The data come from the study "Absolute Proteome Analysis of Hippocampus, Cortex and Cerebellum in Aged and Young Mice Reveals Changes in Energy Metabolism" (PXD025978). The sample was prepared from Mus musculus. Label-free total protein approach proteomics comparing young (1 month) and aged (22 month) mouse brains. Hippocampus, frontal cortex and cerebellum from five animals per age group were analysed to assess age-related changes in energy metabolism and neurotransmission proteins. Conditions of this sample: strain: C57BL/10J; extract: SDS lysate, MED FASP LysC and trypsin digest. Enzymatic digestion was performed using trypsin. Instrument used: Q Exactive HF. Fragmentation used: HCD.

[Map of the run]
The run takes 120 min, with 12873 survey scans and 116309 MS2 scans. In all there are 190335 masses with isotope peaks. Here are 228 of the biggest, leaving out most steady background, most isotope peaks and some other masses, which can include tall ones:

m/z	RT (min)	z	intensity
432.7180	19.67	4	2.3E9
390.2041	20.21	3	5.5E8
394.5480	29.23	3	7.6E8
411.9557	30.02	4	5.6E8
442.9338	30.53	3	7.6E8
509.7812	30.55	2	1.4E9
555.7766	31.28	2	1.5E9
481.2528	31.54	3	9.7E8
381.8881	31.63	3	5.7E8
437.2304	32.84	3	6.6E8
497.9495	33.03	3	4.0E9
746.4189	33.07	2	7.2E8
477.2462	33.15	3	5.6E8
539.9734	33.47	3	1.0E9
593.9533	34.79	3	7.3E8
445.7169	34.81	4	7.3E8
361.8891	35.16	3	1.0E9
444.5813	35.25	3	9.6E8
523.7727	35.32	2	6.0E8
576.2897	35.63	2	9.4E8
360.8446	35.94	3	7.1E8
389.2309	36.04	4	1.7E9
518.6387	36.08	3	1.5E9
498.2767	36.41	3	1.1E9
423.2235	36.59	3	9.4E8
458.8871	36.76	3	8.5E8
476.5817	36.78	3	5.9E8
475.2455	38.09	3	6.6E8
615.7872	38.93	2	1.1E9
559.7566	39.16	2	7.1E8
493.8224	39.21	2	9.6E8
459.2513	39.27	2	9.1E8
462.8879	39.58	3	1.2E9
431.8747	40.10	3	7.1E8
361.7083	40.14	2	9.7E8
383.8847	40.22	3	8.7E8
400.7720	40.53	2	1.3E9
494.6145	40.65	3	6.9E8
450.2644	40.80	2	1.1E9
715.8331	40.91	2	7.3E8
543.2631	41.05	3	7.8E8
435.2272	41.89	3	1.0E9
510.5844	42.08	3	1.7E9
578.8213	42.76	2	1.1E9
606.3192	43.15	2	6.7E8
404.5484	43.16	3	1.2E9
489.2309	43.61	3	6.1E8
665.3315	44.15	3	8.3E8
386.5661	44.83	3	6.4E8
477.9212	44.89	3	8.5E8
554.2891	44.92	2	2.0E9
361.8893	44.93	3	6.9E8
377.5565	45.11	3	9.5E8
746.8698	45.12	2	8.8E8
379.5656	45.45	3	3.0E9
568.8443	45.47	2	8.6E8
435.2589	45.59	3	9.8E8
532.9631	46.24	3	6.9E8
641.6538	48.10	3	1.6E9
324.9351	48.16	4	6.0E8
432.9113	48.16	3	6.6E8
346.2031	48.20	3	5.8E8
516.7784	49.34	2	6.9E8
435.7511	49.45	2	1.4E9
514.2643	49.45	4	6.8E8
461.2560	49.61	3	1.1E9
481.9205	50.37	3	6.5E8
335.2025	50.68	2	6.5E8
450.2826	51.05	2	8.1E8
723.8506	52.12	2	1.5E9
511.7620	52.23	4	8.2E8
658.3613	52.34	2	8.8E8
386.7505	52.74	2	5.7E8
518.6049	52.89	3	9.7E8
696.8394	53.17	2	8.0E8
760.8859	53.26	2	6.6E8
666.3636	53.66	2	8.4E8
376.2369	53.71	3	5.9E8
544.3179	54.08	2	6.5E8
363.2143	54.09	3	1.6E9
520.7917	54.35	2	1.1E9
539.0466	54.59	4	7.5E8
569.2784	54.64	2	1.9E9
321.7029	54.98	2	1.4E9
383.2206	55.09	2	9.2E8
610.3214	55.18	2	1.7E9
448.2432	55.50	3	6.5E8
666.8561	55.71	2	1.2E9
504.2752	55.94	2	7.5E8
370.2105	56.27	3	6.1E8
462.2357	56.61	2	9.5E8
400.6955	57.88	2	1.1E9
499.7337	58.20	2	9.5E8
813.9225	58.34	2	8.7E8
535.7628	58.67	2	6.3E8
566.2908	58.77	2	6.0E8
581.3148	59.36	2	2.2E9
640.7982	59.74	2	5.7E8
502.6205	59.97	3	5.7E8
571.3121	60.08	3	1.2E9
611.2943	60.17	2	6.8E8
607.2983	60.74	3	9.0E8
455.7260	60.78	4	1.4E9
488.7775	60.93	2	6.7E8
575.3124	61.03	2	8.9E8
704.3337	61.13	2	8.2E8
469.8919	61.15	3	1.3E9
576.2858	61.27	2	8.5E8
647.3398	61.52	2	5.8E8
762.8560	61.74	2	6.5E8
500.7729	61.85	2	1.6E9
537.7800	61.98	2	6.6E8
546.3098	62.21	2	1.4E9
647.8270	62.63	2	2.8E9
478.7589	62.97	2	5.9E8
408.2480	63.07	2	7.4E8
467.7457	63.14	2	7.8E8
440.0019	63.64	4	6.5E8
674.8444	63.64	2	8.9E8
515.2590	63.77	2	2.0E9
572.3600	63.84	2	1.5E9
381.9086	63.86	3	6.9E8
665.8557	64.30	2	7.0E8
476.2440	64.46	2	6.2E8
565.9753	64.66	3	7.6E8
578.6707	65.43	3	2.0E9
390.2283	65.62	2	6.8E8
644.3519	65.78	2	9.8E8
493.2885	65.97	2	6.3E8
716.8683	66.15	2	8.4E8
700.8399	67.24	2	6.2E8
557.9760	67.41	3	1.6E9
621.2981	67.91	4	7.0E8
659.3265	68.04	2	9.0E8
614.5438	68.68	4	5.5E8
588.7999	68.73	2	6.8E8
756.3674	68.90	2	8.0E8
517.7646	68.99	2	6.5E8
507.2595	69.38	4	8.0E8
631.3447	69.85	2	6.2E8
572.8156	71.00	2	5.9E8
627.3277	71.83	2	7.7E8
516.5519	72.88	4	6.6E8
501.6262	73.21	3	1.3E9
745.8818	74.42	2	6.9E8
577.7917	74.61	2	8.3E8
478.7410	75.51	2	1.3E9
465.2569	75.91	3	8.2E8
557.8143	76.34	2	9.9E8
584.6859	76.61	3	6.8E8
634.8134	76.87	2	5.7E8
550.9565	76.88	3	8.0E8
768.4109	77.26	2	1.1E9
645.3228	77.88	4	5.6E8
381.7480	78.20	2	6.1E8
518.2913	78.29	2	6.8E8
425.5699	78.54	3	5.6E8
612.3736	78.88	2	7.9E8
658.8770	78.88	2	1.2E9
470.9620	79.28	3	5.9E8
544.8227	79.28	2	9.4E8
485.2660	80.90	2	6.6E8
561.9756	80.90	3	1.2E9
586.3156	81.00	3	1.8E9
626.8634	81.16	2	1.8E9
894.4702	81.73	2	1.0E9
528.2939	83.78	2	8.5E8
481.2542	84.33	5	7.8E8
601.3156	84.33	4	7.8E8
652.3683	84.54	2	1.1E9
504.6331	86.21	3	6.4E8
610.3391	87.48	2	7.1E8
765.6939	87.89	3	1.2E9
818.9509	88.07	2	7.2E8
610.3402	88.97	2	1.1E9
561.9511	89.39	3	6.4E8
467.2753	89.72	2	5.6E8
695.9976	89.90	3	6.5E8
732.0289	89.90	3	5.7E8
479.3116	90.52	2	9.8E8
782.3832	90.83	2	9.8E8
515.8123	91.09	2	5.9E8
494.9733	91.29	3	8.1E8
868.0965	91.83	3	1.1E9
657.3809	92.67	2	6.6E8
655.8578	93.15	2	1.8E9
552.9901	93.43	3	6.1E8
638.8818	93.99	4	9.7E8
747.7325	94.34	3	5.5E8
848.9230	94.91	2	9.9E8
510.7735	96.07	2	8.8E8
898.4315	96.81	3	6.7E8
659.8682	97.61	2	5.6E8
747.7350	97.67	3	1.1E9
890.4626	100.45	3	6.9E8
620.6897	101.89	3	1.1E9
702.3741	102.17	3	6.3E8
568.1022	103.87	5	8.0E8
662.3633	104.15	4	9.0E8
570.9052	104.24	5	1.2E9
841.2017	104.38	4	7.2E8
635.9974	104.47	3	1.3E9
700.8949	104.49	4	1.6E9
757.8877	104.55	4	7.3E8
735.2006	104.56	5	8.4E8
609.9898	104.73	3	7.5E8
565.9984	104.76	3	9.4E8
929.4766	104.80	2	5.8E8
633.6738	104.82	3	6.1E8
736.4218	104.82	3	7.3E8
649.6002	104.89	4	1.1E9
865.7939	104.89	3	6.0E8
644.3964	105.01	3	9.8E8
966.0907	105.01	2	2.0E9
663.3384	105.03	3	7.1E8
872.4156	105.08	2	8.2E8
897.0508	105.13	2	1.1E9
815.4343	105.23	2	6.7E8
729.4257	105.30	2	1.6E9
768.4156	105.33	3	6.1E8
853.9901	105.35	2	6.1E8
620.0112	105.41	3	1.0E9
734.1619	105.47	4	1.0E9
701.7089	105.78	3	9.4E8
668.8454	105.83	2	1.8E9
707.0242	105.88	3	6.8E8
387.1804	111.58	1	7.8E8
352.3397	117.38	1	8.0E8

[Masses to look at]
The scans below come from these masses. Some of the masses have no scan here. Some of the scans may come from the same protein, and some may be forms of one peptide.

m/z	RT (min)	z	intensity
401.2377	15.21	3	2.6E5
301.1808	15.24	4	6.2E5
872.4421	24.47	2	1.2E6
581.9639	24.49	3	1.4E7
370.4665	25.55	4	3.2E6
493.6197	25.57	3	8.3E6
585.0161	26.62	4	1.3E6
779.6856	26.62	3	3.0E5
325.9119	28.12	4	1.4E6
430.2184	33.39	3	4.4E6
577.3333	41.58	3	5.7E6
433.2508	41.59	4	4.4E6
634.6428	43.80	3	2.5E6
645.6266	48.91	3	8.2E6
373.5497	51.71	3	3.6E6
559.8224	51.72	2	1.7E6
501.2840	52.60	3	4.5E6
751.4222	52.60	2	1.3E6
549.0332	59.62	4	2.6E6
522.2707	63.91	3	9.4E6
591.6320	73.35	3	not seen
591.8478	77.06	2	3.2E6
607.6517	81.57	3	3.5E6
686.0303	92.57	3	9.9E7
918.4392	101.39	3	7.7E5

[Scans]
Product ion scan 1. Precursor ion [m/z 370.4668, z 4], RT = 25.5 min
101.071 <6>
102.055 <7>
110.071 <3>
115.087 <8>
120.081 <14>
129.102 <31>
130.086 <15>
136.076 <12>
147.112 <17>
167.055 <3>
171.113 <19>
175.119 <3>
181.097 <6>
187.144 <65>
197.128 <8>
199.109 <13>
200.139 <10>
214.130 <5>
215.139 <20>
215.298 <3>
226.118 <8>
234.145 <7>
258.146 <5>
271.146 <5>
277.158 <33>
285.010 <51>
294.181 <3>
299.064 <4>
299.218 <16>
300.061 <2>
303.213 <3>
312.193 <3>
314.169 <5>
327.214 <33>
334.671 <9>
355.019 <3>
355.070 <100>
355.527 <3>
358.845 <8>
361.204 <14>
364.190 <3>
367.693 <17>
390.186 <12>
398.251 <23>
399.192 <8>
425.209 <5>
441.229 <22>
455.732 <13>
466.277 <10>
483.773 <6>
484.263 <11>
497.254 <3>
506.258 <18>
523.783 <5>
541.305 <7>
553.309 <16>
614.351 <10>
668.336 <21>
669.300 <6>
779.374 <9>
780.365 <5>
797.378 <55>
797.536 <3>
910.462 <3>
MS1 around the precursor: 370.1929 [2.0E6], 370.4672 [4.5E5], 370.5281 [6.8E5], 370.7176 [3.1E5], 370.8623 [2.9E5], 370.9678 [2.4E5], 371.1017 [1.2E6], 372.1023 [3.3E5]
What each peak is:
147.112  y1 +K
614.351  y5
541.305  y9 2+
361.204  y9 3+
214.130  b2 +RG
327.214  b3 +L
398.251  b4 +A
129.102  y1-H2O
130.086  y1-NH3
258.146  y2-NH3
483.773  y8-H2O 2+
484.263  y8-NH3 2+
299.218  a3
101.071  immonium Q
102.055  immonium E
Assignment: RGLAPQNKPELQK
Match probability: 90%
Lower-ranked matches: none close

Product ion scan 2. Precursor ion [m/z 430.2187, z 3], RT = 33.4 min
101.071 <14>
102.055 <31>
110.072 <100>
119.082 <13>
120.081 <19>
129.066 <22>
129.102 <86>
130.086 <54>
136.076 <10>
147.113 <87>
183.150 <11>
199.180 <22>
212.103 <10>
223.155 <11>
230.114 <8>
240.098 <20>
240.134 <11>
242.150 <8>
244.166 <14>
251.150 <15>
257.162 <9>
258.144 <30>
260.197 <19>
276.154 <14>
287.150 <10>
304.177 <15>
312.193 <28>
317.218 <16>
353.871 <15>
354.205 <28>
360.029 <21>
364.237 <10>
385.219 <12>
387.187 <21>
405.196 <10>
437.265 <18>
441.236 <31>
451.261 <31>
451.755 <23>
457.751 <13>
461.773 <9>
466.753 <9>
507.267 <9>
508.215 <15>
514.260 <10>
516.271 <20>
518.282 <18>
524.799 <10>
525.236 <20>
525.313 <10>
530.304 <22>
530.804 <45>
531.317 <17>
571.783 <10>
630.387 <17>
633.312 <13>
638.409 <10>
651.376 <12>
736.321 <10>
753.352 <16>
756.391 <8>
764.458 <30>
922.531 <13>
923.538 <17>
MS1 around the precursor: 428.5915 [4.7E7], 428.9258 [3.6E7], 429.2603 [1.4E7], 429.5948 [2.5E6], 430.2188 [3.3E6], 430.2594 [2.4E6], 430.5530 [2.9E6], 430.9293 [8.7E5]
What each peak is:
147.113  y1 +K
276.154  y2 +E
405.196  y3 +E
518.282  y4 +I
633.312  y5 +D
451.755  y7 2+ +RL
516.271  y8 2+ +E
129.102  y1-H2O
130.086  y1-NH3
258.144  y2-H2O
387.187  y3-H2O
507.267  y8-H2O 2+
571.783  y9-NH3 2+
240.098  b2-H2O
525.236  b4-H2O
753.352  b6-H2O
102.055  a1
230.114  a2
385.219  int RLD
514.260  int ERLD
101.071  immonium Q
Assignment: EQERLDIEEK
Match probability: 99%
Lower-ranked matches: none close

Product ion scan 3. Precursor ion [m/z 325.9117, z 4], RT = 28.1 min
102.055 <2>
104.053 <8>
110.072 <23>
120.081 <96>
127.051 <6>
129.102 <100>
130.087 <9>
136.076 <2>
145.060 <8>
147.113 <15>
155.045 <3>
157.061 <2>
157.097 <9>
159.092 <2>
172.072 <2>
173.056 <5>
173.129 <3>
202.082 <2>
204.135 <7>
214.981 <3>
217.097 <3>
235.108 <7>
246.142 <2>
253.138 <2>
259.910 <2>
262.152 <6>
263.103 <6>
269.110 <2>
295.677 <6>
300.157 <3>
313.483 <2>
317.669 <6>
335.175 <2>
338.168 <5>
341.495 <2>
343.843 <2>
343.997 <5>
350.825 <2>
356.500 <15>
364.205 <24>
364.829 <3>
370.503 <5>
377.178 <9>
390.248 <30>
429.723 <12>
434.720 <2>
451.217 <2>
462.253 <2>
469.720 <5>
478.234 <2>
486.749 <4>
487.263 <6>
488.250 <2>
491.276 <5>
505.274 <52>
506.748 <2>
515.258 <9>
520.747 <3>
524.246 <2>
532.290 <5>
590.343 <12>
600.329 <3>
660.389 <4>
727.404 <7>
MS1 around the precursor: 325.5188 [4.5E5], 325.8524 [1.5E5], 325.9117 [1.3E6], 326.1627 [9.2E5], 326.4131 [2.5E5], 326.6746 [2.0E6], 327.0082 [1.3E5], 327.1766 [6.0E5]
What each peak is:
147.113  y1 +K
204.135  y2 +G
335.175  y3 +M
491.276  y4 +R
246.142  y4 2+
590.343  y5 +V
295.677  y5 2+
727.404  y6 +H
364.205  y6 2+
429.723  y7 2+ +M
486.749  y8 2+ +N
515.258  y9 2+ +G
343.843  y9 3+
157.097  b2 +GV
130.087  y1-NH3
478.234  y8-NH3 2+
506.748  y9-NH3 2+
129.102  a2
145.060  int DG-CO
172.072  int GN
173.056  int DG
104.053  immonium M
110.072  immonium H
Assignment: GVDGNMHVRMGK
Match probability: 99%
Lower-ranked matches: none close

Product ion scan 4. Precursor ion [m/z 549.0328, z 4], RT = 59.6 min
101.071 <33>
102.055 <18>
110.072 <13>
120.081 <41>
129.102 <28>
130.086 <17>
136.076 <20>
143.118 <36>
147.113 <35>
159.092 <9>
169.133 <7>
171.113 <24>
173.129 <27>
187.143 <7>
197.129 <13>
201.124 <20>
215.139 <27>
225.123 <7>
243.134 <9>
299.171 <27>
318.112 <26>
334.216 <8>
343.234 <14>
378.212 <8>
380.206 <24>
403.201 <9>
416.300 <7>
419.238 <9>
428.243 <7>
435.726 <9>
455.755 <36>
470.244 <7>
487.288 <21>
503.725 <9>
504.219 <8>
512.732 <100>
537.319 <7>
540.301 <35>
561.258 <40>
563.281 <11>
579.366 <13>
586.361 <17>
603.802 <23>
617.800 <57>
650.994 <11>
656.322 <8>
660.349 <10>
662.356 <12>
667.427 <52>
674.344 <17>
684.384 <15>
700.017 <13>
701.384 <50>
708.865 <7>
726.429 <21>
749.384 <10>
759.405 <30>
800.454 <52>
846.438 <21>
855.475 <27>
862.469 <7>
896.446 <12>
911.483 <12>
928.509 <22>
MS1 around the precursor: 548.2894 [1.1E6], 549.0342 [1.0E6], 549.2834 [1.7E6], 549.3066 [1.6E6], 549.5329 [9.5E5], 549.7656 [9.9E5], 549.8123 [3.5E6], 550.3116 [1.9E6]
What each peak is:
147.113  y1 +K
563.281  y4 +ETW
662.356  y5 +V
759.405  y6 +P
380.206  y6 2+
846.438  y7 +S
512.732  b9 2+
561.258  b10 2+ +P
617.800  b11 2+ +L
674.344  b12 2+ +L
129.102  y1-H2O
130.086  y1-NH3
503.725  b9-H2O 2+
504.219  b9-NH3 2+
102.055  immonium E
110.072  immonium H
159.092  immonium W
Assignment: GRHRGSEEDPLLSPVETWK
Match probability: 90%
Lower-ranked matches: none close
Further peaks fit a co-eluting peptide: ELEFYLRK (2+, m/z 549.31): b2 243.134, y3 416.300, y4 579.366, y5 726.429, y6 855.475

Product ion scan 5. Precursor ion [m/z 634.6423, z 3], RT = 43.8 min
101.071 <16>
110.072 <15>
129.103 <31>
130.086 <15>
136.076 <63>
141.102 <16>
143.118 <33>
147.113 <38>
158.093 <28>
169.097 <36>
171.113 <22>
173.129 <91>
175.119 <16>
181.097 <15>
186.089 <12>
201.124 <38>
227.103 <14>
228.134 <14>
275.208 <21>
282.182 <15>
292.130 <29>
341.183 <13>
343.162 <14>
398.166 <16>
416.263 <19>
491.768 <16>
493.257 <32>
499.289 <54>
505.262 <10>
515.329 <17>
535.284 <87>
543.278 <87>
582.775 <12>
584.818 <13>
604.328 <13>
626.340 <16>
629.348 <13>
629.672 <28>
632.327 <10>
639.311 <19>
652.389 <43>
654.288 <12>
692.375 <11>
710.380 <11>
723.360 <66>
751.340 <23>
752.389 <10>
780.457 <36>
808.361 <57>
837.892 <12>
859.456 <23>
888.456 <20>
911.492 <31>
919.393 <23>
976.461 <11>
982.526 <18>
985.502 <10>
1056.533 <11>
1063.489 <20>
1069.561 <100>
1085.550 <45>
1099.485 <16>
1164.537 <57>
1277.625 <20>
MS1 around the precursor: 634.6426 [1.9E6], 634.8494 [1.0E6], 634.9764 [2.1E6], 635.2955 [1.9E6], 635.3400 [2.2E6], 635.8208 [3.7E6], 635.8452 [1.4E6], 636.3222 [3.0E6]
What each peak is:
147.113  y1 +K
275.208  y2 +K
505.262  y4 +DD
604.328  y5 +V
976.461  y8 +DQE
1063.489  y9 +S
1164.537  y10 +T
582.775  y10 2+
1277.625  y11 +I
639.311  y11 2+
723.360  y13 2+ +PA
837.892  y15 2+ +DN
228.134  b3 +GGI
343.162  b4 +D
129.103  y1-H2O
130.086  y1-NH3
101.071  immonium Q
Assignment: GGIDNPAITSDQEVDDKK
Match probability: 99%
Lower-ranked matches: none close
Further peaks fit a co-eluting peptide: TVSAMQHVLQR (2+, m/z 635.34): y1 175.119, b2 201.124, y3 416.263, y4 515.329, y5 652.389, y7 911.492, y8 982.526, y9 1069.561

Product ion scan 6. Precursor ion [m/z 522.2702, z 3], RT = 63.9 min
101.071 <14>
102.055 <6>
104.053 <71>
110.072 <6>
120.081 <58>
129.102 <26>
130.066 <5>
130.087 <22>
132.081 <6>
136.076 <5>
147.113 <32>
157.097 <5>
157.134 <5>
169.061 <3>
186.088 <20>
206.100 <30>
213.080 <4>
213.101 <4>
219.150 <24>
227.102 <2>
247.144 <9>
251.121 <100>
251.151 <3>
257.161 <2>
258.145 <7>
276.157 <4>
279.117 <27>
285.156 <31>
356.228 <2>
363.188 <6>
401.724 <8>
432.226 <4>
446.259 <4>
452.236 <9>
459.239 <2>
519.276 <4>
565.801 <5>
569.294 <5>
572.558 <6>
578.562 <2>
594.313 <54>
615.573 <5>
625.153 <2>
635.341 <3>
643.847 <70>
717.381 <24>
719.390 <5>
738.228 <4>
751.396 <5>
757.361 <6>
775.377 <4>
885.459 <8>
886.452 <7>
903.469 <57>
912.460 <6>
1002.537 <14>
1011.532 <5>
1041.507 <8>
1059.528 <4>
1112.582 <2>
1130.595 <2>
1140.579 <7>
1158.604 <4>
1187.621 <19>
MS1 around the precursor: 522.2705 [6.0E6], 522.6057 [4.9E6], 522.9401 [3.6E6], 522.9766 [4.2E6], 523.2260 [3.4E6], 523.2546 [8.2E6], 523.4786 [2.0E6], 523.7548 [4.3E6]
What each peak is:
147.113  y1 +K
276.157  y2 +E
363.188  y3 +S
903.469  y7
452.236  y7 2+
1002.537  y8 +V
1130.595  y9 +Q
565.801  y9 2+
1187.621  y10 +G
594.313  y10 2+
643.847  y11 2+ +V
717.381  y12 2+ +F
279.117  b2 +MF
129.102  y1-H2O
130.087  y1-NH3
258.145  y2-H2O
885.459  y7-H2O
1112.582  y9-H2O
251.121  a2
157.097  int VG
186.088  int GQ
219.150  int FV-CO
247.144  int FV
285.156  int VGQ
432.226  int FVGQ
757.361  int PRTWSE
101.071  immonium Q
102.055  immonium E
104.053  immonium M
120.081  immonium F
Assignment: MFVGQVPRTWSEK
Match probability: 99%
Lower-ranked matches: none close

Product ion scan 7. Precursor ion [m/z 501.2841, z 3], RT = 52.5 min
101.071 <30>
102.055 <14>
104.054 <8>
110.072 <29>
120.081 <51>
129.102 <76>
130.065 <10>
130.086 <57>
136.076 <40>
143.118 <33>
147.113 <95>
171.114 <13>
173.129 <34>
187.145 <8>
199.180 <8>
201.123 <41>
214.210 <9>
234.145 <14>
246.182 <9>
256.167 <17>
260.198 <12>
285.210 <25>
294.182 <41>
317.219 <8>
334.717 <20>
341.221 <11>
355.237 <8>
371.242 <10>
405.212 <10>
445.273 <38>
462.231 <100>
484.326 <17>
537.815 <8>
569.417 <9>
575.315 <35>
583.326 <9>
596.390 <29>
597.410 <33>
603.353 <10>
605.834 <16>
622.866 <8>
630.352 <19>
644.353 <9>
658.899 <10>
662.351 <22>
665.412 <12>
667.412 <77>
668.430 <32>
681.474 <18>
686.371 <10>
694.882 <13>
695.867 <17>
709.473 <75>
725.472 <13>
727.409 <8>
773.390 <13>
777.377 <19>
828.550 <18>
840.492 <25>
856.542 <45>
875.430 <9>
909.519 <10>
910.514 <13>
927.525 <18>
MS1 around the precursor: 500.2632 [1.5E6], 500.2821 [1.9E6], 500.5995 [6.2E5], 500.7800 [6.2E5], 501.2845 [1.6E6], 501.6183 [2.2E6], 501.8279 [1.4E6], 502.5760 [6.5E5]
What each peak is:
147.113  y1 +K
234.145  y2 +S
405.212  y4 +GN
462.231  y5 +G
575.315  y6 +L
662.351  y7 +S
777.377  y8 +D
644.353  y12 2+
694.882  y13 2+ +T
371.242  b3 +LTR
484.326  b4 +L
597.410  b5 +L
725.472  b6 +Q
840.492  b7 +D
927.525  b8 +S
129.102  y1-H2O
130.086  y1-NH3
686.371  y13-NH3 2+
909.519  b8-H2O
910.514  b8-NH3
187.145  a2
569.417  a5
355.237  int LLQ
101.071  immonium Q
Assignment: LTRLLQDSLGGNSK
Match probability: 99%
Lower-ranked matches: none close

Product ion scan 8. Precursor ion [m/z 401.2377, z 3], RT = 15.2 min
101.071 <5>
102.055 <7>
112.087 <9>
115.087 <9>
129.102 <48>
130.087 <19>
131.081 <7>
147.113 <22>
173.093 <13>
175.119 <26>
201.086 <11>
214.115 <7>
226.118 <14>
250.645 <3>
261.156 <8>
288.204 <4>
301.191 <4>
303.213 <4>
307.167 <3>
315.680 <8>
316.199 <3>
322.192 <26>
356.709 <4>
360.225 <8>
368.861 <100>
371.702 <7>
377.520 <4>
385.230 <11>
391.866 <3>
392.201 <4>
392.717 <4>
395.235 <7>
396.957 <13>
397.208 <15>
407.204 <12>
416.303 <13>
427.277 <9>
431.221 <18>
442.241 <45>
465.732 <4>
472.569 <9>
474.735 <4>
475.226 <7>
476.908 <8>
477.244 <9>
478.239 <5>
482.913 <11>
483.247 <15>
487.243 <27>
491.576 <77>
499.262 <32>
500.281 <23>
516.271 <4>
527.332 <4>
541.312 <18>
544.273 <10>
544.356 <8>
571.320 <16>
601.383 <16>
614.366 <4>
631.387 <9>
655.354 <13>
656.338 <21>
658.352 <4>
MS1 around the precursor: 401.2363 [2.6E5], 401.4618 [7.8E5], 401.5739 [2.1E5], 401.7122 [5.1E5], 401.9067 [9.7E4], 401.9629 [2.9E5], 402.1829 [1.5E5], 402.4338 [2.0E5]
What each peak is:
147.113  y1 +K
303.213  y2 +R
544.356  y4 +QI
631.387  y5 +S
316.199  y5 2+
500.281  b4
250.645  b4 2+
571.320  b5 +A
658.352  b6 +S
129.102  y1-H2O
130.087  y1-NH3
527.332  y4-NH3
614.366  y5-NH3
395.235  precursor-H2O 3+
101.071  immonium Q
102.055  immonium E
112.087  immonium R-NH3
Assignment: IRTEASQIRK
Match probability: 99%
Lower-ranked matches: none close

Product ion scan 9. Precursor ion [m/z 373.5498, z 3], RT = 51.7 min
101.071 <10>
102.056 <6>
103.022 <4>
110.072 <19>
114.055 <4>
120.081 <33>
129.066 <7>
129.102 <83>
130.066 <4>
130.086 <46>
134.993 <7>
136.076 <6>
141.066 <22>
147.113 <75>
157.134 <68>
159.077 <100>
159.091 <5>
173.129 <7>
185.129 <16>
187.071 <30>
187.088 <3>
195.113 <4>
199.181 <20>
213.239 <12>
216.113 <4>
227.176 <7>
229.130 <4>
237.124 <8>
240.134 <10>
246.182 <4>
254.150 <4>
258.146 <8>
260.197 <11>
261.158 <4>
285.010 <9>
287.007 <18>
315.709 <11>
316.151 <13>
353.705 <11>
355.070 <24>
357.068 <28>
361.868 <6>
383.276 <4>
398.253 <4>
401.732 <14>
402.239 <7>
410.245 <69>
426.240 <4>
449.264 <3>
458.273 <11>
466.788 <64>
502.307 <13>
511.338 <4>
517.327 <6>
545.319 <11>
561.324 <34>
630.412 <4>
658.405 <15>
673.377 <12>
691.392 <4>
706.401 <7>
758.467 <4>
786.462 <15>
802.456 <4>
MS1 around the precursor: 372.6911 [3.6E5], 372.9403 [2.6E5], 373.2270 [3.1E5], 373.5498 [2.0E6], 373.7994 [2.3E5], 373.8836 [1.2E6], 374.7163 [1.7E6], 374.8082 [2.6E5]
What each peak is:
147.113  y1 +K
706.401  y5
353.705  y5 2+
410.245  y6 2+ +L
466.788  y7 2+ +L
502.307  y8 2+ +A
187.071  b2 +DA
129.102  y1-H2O
130.086  y1-NH3
258.146  y2-NH3
802.456  y6-NH3
401.732  y6-NH3 2+
458.273  y7-NH3 2+
159.077  a2
157.134  int AL-CO
185.129  int AL
199.181  int LL-CO
227.176  int LL
383.276  int LLR
398.253  int LRQ
511.338  int LLRQ
545.319  int LRQF
101.071  immonium Q
120.081  immonium F
Assignment: DALLRQFQK
Match probability: 99%
Lower-ranked matches: none close

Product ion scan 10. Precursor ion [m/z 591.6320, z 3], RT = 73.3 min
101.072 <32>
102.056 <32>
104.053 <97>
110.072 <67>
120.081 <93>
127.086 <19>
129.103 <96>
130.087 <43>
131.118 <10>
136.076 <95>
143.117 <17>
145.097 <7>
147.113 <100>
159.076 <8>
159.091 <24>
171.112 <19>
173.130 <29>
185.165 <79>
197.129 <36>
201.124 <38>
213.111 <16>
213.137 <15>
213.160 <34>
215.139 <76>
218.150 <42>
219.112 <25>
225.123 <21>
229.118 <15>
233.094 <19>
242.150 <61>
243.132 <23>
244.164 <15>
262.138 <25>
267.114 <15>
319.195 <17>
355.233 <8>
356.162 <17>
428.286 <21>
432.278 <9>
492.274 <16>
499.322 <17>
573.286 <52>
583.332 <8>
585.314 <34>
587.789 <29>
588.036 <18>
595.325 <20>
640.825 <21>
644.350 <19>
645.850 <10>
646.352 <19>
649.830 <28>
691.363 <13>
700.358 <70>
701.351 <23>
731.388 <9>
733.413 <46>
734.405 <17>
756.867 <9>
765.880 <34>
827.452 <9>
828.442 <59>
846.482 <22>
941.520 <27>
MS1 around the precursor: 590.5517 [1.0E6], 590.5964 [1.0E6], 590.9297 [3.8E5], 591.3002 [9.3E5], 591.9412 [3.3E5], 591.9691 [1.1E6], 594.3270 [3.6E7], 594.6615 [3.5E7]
What each peak is:
147.113  y1 +K
218.150  y2 +A
319.195  y3 +T
432.278  y4 +I
733.413  y7 +ATE
846.482  y8 +I
492.274  y9 2+ +H
585.314  y11 2+ +GE
649.830  y12 2+ +E
700.358  y13 2+ +T
765.880  y14 2+ +M
243.132  b2 +EL
129.103  y1-H2O
130.087  y1-NH3
201.124  y2-NH3
644.350  y6-H2O
640.825  y12-H2O 2+
691.363  y13-H2O 2+
756.867  y14-H2O 2+
225.123  b2-H2O
356.162  b3-H2O
102.056  a1
215.139  a2
233.094  int MT
104.053  immonium M
110.072  immonium H
Assignment: ELMTEGEHIATEITAK
Match probability: 99%
Lower-ranked matches: none close

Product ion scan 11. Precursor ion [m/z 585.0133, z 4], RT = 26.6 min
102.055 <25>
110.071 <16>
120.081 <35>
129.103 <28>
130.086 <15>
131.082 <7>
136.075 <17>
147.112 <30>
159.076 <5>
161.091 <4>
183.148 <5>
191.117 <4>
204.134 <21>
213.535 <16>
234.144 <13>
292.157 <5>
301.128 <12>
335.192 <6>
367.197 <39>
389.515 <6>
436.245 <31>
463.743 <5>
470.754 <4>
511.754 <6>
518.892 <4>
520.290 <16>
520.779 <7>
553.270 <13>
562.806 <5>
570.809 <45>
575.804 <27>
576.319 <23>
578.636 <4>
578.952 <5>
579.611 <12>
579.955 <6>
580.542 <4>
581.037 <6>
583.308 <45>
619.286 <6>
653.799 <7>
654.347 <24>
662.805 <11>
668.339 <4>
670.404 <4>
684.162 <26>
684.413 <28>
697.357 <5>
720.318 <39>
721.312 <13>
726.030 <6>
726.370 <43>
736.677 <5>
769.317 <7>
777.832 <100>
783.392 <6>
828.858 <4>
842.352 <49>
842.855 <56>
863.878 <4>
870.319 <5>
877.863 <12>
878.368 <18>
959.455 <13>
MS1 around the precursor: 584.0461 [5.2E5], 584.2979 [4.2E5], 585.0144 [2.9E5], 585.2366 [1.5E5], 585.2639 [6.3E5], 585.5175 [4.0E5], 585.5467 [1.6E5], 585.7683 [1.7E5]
What each peak is:
147.112  y1 +K
234.144  y2 +S
335.192  y3 +T
436.245  y4 +T
583.308  y5 +F
292.157  y5 2+
654.347  y6 +A
783.392  y7 +E
726.370  b5
389.515  b9 3+
619.286  b10 2+ +A
662.805  b11 2+ +S
720.318  b12 2+ +D
777.832  b13 2+ +D
518.892  b13 3+
842.352  b14 2+ +E
877.863  b15 2+ +A
129.103  y1-H2O
130.086  y1-NH3
653.799  b11-H2O 2+
769.317  b13-NH3 2+
131.082  int AS-CO
159.076  int AS
102.055  immonium E
110.071  immonium H
120.081  immonium F
136.075  immonium Y
842.855  b14 2+ 13C
878.368  b15 2+ 13C
Assignment: SYYRRTHSDASDDEAFTTSK
Match probability: 90%
Lower-ranked matches: none close

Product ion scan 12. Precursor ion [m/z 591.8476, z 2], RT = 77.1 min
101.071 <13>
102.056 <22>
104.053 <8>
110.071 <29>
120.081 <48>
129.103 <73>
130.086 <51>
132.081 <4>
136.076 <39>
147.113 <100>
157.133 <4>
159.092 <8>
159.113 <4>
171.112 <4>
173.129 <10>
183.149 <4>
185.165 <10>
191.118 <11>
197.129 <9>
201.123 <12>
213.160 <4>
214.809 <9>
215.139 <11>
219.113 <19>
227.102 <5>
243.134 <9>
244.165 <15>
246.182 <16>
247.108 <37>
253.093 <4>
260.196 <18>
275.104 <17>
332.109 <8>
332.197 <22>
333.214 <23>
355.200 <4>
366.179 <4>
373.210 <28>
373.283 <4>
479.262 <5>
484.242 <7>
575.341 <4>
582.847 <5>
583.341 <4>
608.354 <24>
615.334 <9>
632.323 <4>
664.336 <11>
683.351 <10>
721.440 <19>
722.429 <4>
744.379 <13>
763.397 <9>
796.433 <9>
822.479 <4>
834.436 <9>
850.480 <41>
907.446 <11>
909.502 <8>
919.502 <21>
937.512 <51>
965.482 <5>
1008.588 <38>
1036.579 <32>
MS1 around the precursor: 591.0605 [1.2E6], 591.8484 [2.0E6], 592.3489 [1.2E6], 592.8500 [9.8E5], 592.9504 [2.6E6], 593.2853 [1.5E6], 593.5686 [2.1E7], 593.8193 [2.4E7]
What each peak is:
147.113  y1 +K
246.182  y2 +V
333.214  y3 +S
575.341  y5 +LE
608.354  b6
721.440  b7 +L
850.480  b8 +E
937.512  b9 +S
1036.579  b10 +V
129.103  y1-H2O
130.086  y1-NH3
919.502  b9-H2O
1008.588  a10
582.847  precursor-H2O 2+
101.071  immonium Q
102.056  immonium E
Assignment: [-17.0265]-QALRGVLESVK
Match probability: 99%
Lower-ranked matches: none close

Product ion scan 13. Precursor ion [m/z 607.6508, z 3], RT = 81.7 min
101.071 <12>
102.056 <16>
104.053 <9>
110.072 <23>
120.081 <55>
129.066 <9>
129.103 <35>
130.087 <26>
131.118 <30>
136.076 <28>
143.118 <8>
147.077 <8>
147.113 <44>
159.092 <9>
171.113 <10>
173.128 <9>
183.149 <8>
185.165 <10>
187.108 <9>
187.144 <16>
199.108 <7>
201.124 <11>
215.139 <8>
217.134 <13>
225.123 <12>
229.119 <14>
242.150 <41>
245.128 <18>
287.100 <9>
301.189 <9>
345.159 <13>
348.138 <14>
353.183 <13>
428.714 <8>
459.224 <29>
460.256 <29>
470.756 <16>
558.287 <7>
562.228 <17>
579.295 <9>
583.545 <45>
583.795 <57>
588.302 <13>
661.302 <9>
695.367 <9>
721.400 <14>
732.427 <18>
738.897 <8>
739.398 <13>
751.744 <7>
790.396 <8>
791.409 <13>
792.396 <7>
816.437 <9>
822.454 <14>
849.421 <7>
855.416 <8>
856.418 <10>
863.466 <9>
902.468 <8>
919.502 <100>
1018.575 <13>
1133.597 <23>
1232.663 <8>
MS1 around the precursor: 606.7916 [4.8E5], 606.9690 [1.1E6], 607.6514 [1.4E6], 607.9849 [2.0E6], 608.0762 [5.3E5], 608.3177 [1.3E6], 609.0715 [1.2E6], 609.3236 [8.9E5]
What each peak is:
147.113  y1 +K
721.400  y6
822.454  y7 +T
919.502  y8 +P
460.256  y8 2+
1018.575  y9 +V
1133.597  y10 +D
1232.663  y11 +V
738.897  y13 2+ +PF
790.396  y14 2+ +C
242.150  b2 +LQ
345.159  b3 +C
129.103  y1-H2O
130.087  y1-NH3
902.468  y8-NH3
225.123  b2-NH3
171.113  int PT-CO
199.108  int PT
217.134  int PF-CO
245.128  int PF
348.138  int CPF
459.224  int PFVD
101.071  immonium Q
120.081  immonium F
136.076  immonium Y
739.398  y13 2+ 13C
Assignment: LQCPFVDVPTGTYPRK
Match probability: 99%
Lower-ranked matches: none close

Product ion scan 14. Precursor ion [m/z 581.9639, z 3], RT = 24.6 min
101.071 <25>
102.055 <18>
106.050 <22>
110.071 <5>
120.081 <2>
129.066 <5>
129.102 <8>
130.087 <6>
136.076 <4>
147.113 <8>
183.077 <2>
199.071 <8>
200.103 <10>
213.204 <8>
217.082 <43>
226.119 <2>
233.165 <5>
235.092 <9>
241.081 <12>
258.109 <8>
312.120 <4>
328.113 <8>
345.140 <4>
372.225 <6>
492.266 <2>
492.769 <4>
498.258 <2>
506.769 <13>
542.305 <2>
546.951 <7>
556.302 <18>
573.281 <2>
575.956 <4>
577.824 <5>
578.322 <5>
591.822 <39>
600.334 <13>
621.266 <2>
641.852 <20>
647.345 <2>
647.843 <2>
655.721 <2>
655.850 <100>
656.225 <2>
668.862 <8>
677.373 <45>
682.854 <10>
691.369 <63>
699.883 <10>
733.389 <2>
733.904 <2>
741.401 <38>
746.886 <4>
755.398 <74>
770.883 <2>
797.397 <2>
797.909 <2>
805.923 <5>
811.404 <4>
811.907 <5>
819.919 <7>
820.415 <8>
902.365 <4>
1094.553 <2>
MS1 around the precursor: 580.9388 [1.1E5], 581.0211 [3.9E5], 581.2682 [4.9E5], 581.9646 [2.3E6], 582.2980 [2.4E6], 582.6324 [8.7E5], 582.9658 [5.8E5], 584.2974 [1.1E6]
What each peak is:
106.050  y1 +S
235.092  y2 +E
506.769  b9 2+
556.302  b10 2+ +V
591.822  b11 2+ +A
655.850  b12 2+ +Q
691.369  b13 2+ +A
755.398  b14 2+ +Q
819.919  b15 2+ +E
217.082  y2-H2O
345.140  y3-H2O
498.258  b9-NH3 2+
682.854  b13-NH3 2+
746.886  b14-NH3 2+
811.404  b15-NH3 2+
575.956  precursor-H2O 3+
200.103  int AQ
258.109  int QE
101.071  immonium Q
102.055  immonium E
811.907  b15-NH3 2+ 13C
820.415  b15 2+ 13C
Assignment: GNLRRTGQEVAQAQES
Match probability: 90%
Lower-ranked matches: none close

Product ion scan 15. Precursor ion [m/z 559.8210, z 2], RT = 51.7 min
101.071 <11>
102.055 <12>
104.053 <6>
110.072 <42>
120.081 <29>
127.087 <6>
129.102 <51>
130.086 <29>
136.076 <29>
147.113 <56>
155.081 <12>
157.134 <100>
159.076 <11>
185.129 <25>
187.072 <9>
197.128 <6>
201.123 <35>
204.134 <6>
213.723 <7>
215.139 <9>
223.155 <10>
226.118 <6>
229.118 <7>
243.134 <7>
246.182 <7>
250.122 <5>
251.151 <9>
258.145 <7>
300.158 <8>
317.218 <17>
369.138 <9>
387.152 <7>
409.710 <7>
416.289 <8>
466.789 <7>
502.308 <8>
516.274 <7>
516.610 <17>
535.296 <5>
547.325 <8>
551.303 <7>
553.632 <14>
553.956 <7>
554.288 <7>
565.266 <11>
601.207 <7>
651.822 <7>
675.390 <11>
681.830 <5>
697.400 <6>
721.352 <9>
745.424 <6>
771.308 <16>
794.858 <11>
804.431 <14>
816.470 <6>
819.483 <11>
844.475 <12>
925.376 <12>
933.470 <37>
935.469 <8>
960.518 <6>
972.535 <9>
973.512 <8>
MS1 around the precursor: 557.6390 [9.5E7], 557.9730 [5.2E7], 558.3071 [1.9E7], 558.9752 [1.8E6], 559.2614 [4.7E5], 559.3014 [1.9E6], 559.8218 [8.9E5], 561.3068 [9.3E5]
The same neutral mass as scan 9, at another charge and at about the same time. The peaks in common include that scan's b2, y1, y7 2+ and y8 2+.
What each peak is:
147.113  y1 +K
819.483  y6
466.789  y7 2+ +L
502.308  y8 2+ +A
187.072  b2 +DA
300.158  b3 +L
697.400  b6 +LRQ
844.475  b7 +F
972.535  b8 +Q
129.102  y1-H2O
130.086  y1-NH3
258.145  y2-NH3
159.076  a2
816.470  a7
551.303  precursor-NH3 2+
101.071  immonium Q
120.081  immonium F
Assignment: DALLRQFQK
Match probability: 99%
Lower-ranked matches: none close

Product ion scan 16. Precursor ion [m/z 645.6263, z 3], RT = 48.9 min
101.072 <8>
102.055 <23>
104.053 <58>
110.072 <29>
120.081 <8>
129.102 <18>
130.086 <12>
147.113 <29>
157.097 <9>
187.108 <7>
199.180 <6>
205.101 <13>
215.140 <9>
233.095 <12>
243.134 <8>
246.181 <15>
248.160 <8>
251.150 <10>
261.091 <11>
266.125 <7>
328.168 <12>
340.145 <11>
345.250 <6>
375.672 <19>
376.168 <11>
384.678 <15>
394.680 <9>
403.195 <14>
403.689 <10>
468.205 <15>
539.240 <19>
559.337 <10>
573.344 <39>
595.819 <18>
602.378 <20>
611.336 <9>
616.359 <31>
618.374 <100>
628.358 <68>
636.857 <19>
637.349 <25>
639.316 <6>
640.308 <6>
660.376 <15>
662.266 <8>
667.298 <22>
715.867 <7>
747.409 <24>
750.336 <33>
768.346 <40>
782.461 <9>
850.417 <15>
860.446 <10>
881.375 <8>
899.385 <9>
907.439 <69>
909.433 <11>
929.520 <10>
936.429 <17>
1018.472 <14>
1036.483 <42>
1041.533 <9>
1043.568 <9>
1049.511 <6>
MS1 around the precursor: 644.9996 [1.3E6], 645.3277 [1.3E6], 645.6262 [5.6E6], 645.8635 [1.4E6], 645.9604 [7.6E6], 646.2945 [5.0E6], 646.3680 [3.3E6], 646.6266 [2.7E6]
What each peak is:
147.113  y1 +K
246.181  y2 +V
345.250  y3 +V
573.344  y5 +PM
660.376  y6 +S
747.409  y7 +S
850.417  y8 +C
907.439  y9 +G
1036.483  y10 +E
340.145  b3 +AMH
468.205  b4 +Q
539.240  b5 +A
667.298  b6 +Q
768.346  b7 +T
384.678  b7 2+
899.385  b8 +M
129.102  y1-H2O
130.086  y1-NH3
1018.472  y10-H2O
750.336  b7-H2O
375.672  b7-H2O 2+
376.168  b7-NH3 2+
881.375  b8-H2O
205.101  int TM-CO
233.095  int TM
261.091  int ME
266.125  int HQ
328.168  int PMV
101.072  immonium Q
102.055  immonium E
104.053  immonium M
110.072  immonium H
Assignment: AMHQAQTMEGCSSPMVVK
Match probability: 99%
Lower-ranked matches: none close

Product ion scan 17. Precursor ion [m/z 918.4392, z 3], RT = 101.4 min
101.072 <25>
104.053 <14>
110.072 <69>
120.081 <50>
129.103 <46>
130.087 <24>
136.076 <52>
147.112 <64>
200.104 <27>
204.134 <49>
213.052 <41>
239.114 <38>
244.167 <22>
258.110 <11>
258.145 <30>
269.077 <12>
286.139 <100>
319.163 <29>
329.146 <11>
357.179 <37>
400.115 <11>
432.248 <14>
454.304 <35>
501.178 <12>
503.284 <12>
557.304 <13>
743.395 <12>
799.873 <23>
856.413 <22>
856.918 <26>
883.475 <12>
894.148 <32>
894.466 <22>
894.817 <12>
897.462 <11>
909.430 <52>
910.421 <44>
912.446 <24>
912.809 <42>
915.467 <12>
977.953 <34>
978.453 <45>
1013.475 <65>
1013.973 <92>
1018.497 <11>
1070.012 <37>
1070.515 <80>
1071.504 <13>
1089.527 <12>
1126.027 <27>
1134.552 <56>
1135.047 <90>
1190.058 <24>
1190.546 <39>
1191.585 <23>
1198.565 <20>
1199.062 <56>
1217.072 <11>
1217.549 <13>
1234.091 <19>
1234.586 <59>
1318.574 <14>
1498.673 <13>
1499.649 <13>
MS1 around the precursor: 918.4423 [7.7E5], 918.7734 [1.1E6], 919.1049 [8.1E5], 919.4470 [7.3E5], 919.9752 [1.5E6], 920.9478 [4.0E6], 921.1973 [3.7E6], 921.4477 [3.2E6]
What each peak is:
147.112  y1 +K
204.134  y2 +G
319.163  y3 +D
432.248  y4 +L
503.284  y5 +A
910.421  y8 +DEY
799.873  y14 2+
856.413  y15 2+ +I
977.953  y17 2+ +NE
1013.475  y18 2+ +A
1070.012  y19 2+ +L
1134.552  y20 2+ +E
1198.565  y21 2+ +Q
1234.091  y22 2+ +A
286.139  b3 +DGL
357.179  b4 +A
912.446  b9
129.103  y1-H2O
130.087  y1-NH3
1126.027  y20-NH3 2+
1190.058  y21-NH3 2+
258.145  a3
329.146  int AQE
101.072  immonium Q
136.076  immonium Y
856.918  y15 2+ 13C
978.453  y17 2+ 13C
1013.973  y18 2+ 13C
1070.515  y19 2+ 13C
1135.047  y20 2+ 13C
1199.062  y21 2+ 13C
1234.586  y22 2+ 13C
Assignment: DGLAQELANEIRTQSTDDEYALDGK at M+1
Match probability: 99%
Lower-ranked matches: none close

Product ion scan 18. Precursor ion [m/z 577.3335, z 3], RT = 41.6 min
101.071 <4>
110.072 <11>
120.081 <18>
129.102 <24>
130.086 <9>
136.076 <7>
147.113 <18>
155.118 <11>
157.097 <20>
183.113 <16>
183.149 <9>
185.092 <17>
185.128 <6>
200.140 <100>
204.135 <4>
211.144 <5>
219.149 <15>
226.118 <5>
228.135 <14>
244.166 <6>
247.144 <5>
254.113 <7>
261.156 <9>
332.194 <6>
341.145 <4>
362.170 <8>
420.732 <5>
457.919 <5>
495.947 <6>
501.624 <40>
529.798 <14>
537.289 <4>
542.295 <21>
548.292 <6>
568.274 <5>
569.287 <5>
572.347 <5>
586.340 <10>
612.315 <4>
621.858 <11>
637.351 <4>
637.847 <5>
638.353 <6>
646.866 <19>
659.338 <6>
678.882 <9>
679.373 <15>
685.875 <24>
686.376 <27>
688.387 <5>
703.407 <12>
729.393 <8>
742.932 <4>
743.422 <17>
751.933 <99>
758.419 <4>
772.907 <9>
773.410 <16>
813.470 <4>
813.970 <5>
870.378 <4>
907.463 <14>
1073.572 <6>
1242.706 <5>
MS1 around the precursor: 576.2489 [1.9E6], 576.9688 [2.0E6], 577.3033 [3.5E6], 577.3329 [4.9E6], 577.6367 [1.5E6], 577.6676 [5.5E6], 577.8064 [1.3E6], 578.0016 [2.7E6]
What each peak is:
147.113  y1 +K
261.156  y2 +N
332.194  y3 +A
758.419  y7
646.866  y11 2+
703.407  y12 2+ +I
751.933  y13 2+ +P
501.624  y13 3+
228.135  b2 +NL
129.102  y1-H2O
130.086  y1-NH3
638.353  y11-NH3 2+
743.422  y13-NH3 2+
200.140  a2
101.071  immonium Q
110.072  immonium H
Assignment: NLPILRHQGQQLANK
Match probability: 99%
Lower-ranked matches: none close
Further peaks fit a co-eluting peptide: FVDLHPGGPSK (2+, m/z 577.30): b2 247.144, b3 362.170, y6 542.295, b5 612.315, y9 907.463

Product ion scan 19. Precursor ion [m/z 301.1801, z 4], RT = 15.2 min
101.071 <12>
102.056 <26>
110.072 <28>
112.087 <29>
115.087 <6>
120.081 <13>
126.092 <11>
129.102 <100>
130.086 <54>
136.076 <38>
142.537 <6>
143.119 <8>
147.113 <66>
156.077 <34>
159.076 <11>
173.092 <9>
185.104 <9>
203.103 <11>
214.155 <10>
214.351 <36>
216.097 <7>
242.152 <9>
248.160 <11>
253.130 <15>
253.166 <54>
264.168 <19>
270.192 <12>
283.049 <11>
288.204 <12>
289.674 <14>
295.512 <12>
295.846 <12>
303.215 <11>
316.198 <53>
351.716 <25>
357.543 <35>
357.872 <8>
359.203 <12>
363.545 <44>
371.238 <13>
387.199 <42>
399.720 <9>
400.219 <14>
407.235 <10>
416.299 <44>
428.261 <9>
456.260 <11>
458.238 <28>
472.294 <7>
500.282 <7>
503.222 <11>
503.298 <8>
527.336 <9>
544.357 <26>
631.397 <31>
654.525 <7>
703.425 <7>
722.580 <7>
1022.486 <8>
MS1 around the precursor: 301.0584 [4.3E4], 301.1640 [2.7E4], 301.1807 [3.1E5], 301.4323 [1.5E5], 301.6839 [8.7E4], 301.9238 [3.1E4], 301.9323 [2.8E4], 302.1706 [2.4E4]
Same neutral mass as scan 8, at another charge and at about the same time. Shared peaks include that scan's b4, y1, y2, y4, y5 and y5 2+.
What each peak is:
147.113  y1 +K
303.215  y2 +R
416.299  y3 +I
544.357  y4 +Q
631.397  y5 +S
316.198  y5 2+
351.716  y6 2+ +A
363.545  y9 3+ +RTE
270.192  b2 +IR
371.238  b3 +T
500.282  b4 +E
129.102  y1-H2O
130.086  y1-NH3
527.336  y4-NH3
264.168  y4-NH3 2+
407.235  y7-H2O 2+
253.166  b2-NH3
387.199  int RTE
400.219  int ASQI
458.238  int RTEA
101.071  immonium Q
102.056  immonium E
112.087  immonium R-NH3
Assignment: IRTEASQIRK
Match probability: 99%
Lower-ranked matches: none close

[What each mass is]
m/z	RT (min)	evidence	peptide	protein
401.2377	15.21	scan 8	IRTEASQIRK	Arhgap5
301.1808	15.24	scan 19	IRTEASQIRK	Arhgap5
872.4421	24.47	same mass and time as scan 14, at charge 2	GNLRRTGQEVAQAQES	Fam107b
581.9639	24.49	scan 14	GNLRRTGQEVAQAQES	Fam107b
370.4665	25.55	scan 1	RGLAPQNKPELQK	Fam107b
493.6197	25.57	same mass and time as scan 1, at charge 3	RGLAPQNKPELQK	Fam107b
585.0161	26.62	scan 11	SYYRRTHSDASDDEAFTTSK	Arhgap5
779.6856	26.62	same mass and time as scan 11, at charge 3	SYYRRTHSDASDDEAFTTSK	Arhgap5
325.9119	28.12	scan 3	GVDGNMHVRMGK	Kif3a
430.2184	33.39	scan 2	EQERLDIEEK	Kif3a
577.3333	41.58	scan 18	NLPILRHQGQQLANK	Arhgap5
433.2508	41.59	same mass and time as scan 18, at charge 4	NLPILRHQGQQLANK	Arhgap5
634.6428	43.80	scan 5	GGIDNPAITSDQEVDDKK	Arhgap5
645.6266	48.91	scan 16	AMHQAQTMEGCSSPMVVK	Celf1
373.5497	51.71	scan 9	DALLRQFQK	Kif3a
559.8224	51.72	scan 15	DALLRQFQK	Kif3a
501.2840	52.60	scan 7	LTRLLQDSLGGNSK	Kif3a
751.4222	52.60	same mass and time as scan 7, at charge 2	LTRLLQDSLGGNSK	Kif3a
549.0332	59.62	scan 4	GRHRGSEEDPLLSPVETWK	Arhgap5
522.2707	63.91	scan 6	MFVGQVPRTWSEK	Celf1
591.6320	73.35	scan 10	ELMTEGEHIATEITAK	Arhgap5
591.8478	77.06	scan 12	[-17.0265]-QALRGVLESVK	Arhgap5
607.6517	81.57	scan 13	LQCPFVDVPTGTYPRK	Arhgap5
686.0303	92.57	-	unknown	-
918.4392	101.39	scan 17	DGLAQELANEIRTQSTDDEYALDGK at M+1	Arhgap5

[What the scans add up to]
- Scans 1 and 14: 2 peptides of Protein FAM107B (Fam107b, Q3TGF2). These scans cover residues 43-55 and 116-131 of its 131 residues.
- Scans 2, 3, 7, 9 and 15: 4 peptides of Kinesin-like protein KIF3A (Kif3a, P28741). These scans cover residues 234-245, 302-315, 357-365 and 524-533 of its 701 residues.
- Scans 4, 5, 8, 10, 11, 12, 13, 17, 18 and 19: 9 peptides of Rho GTPase-activating protein 5 (Arhgap5, P97393). These scans cover residues 604-628, 678-687, 710-740, 748-758, 899-914, 1167-1186 and 1191-1227 of its 1503 residues.
- Scans 6 and 16: 2 peptides of CUGBP Elav-like family member 1 (Celf1, P28659). These scans cover residues 18-30 and 167-184 of its 486 residues.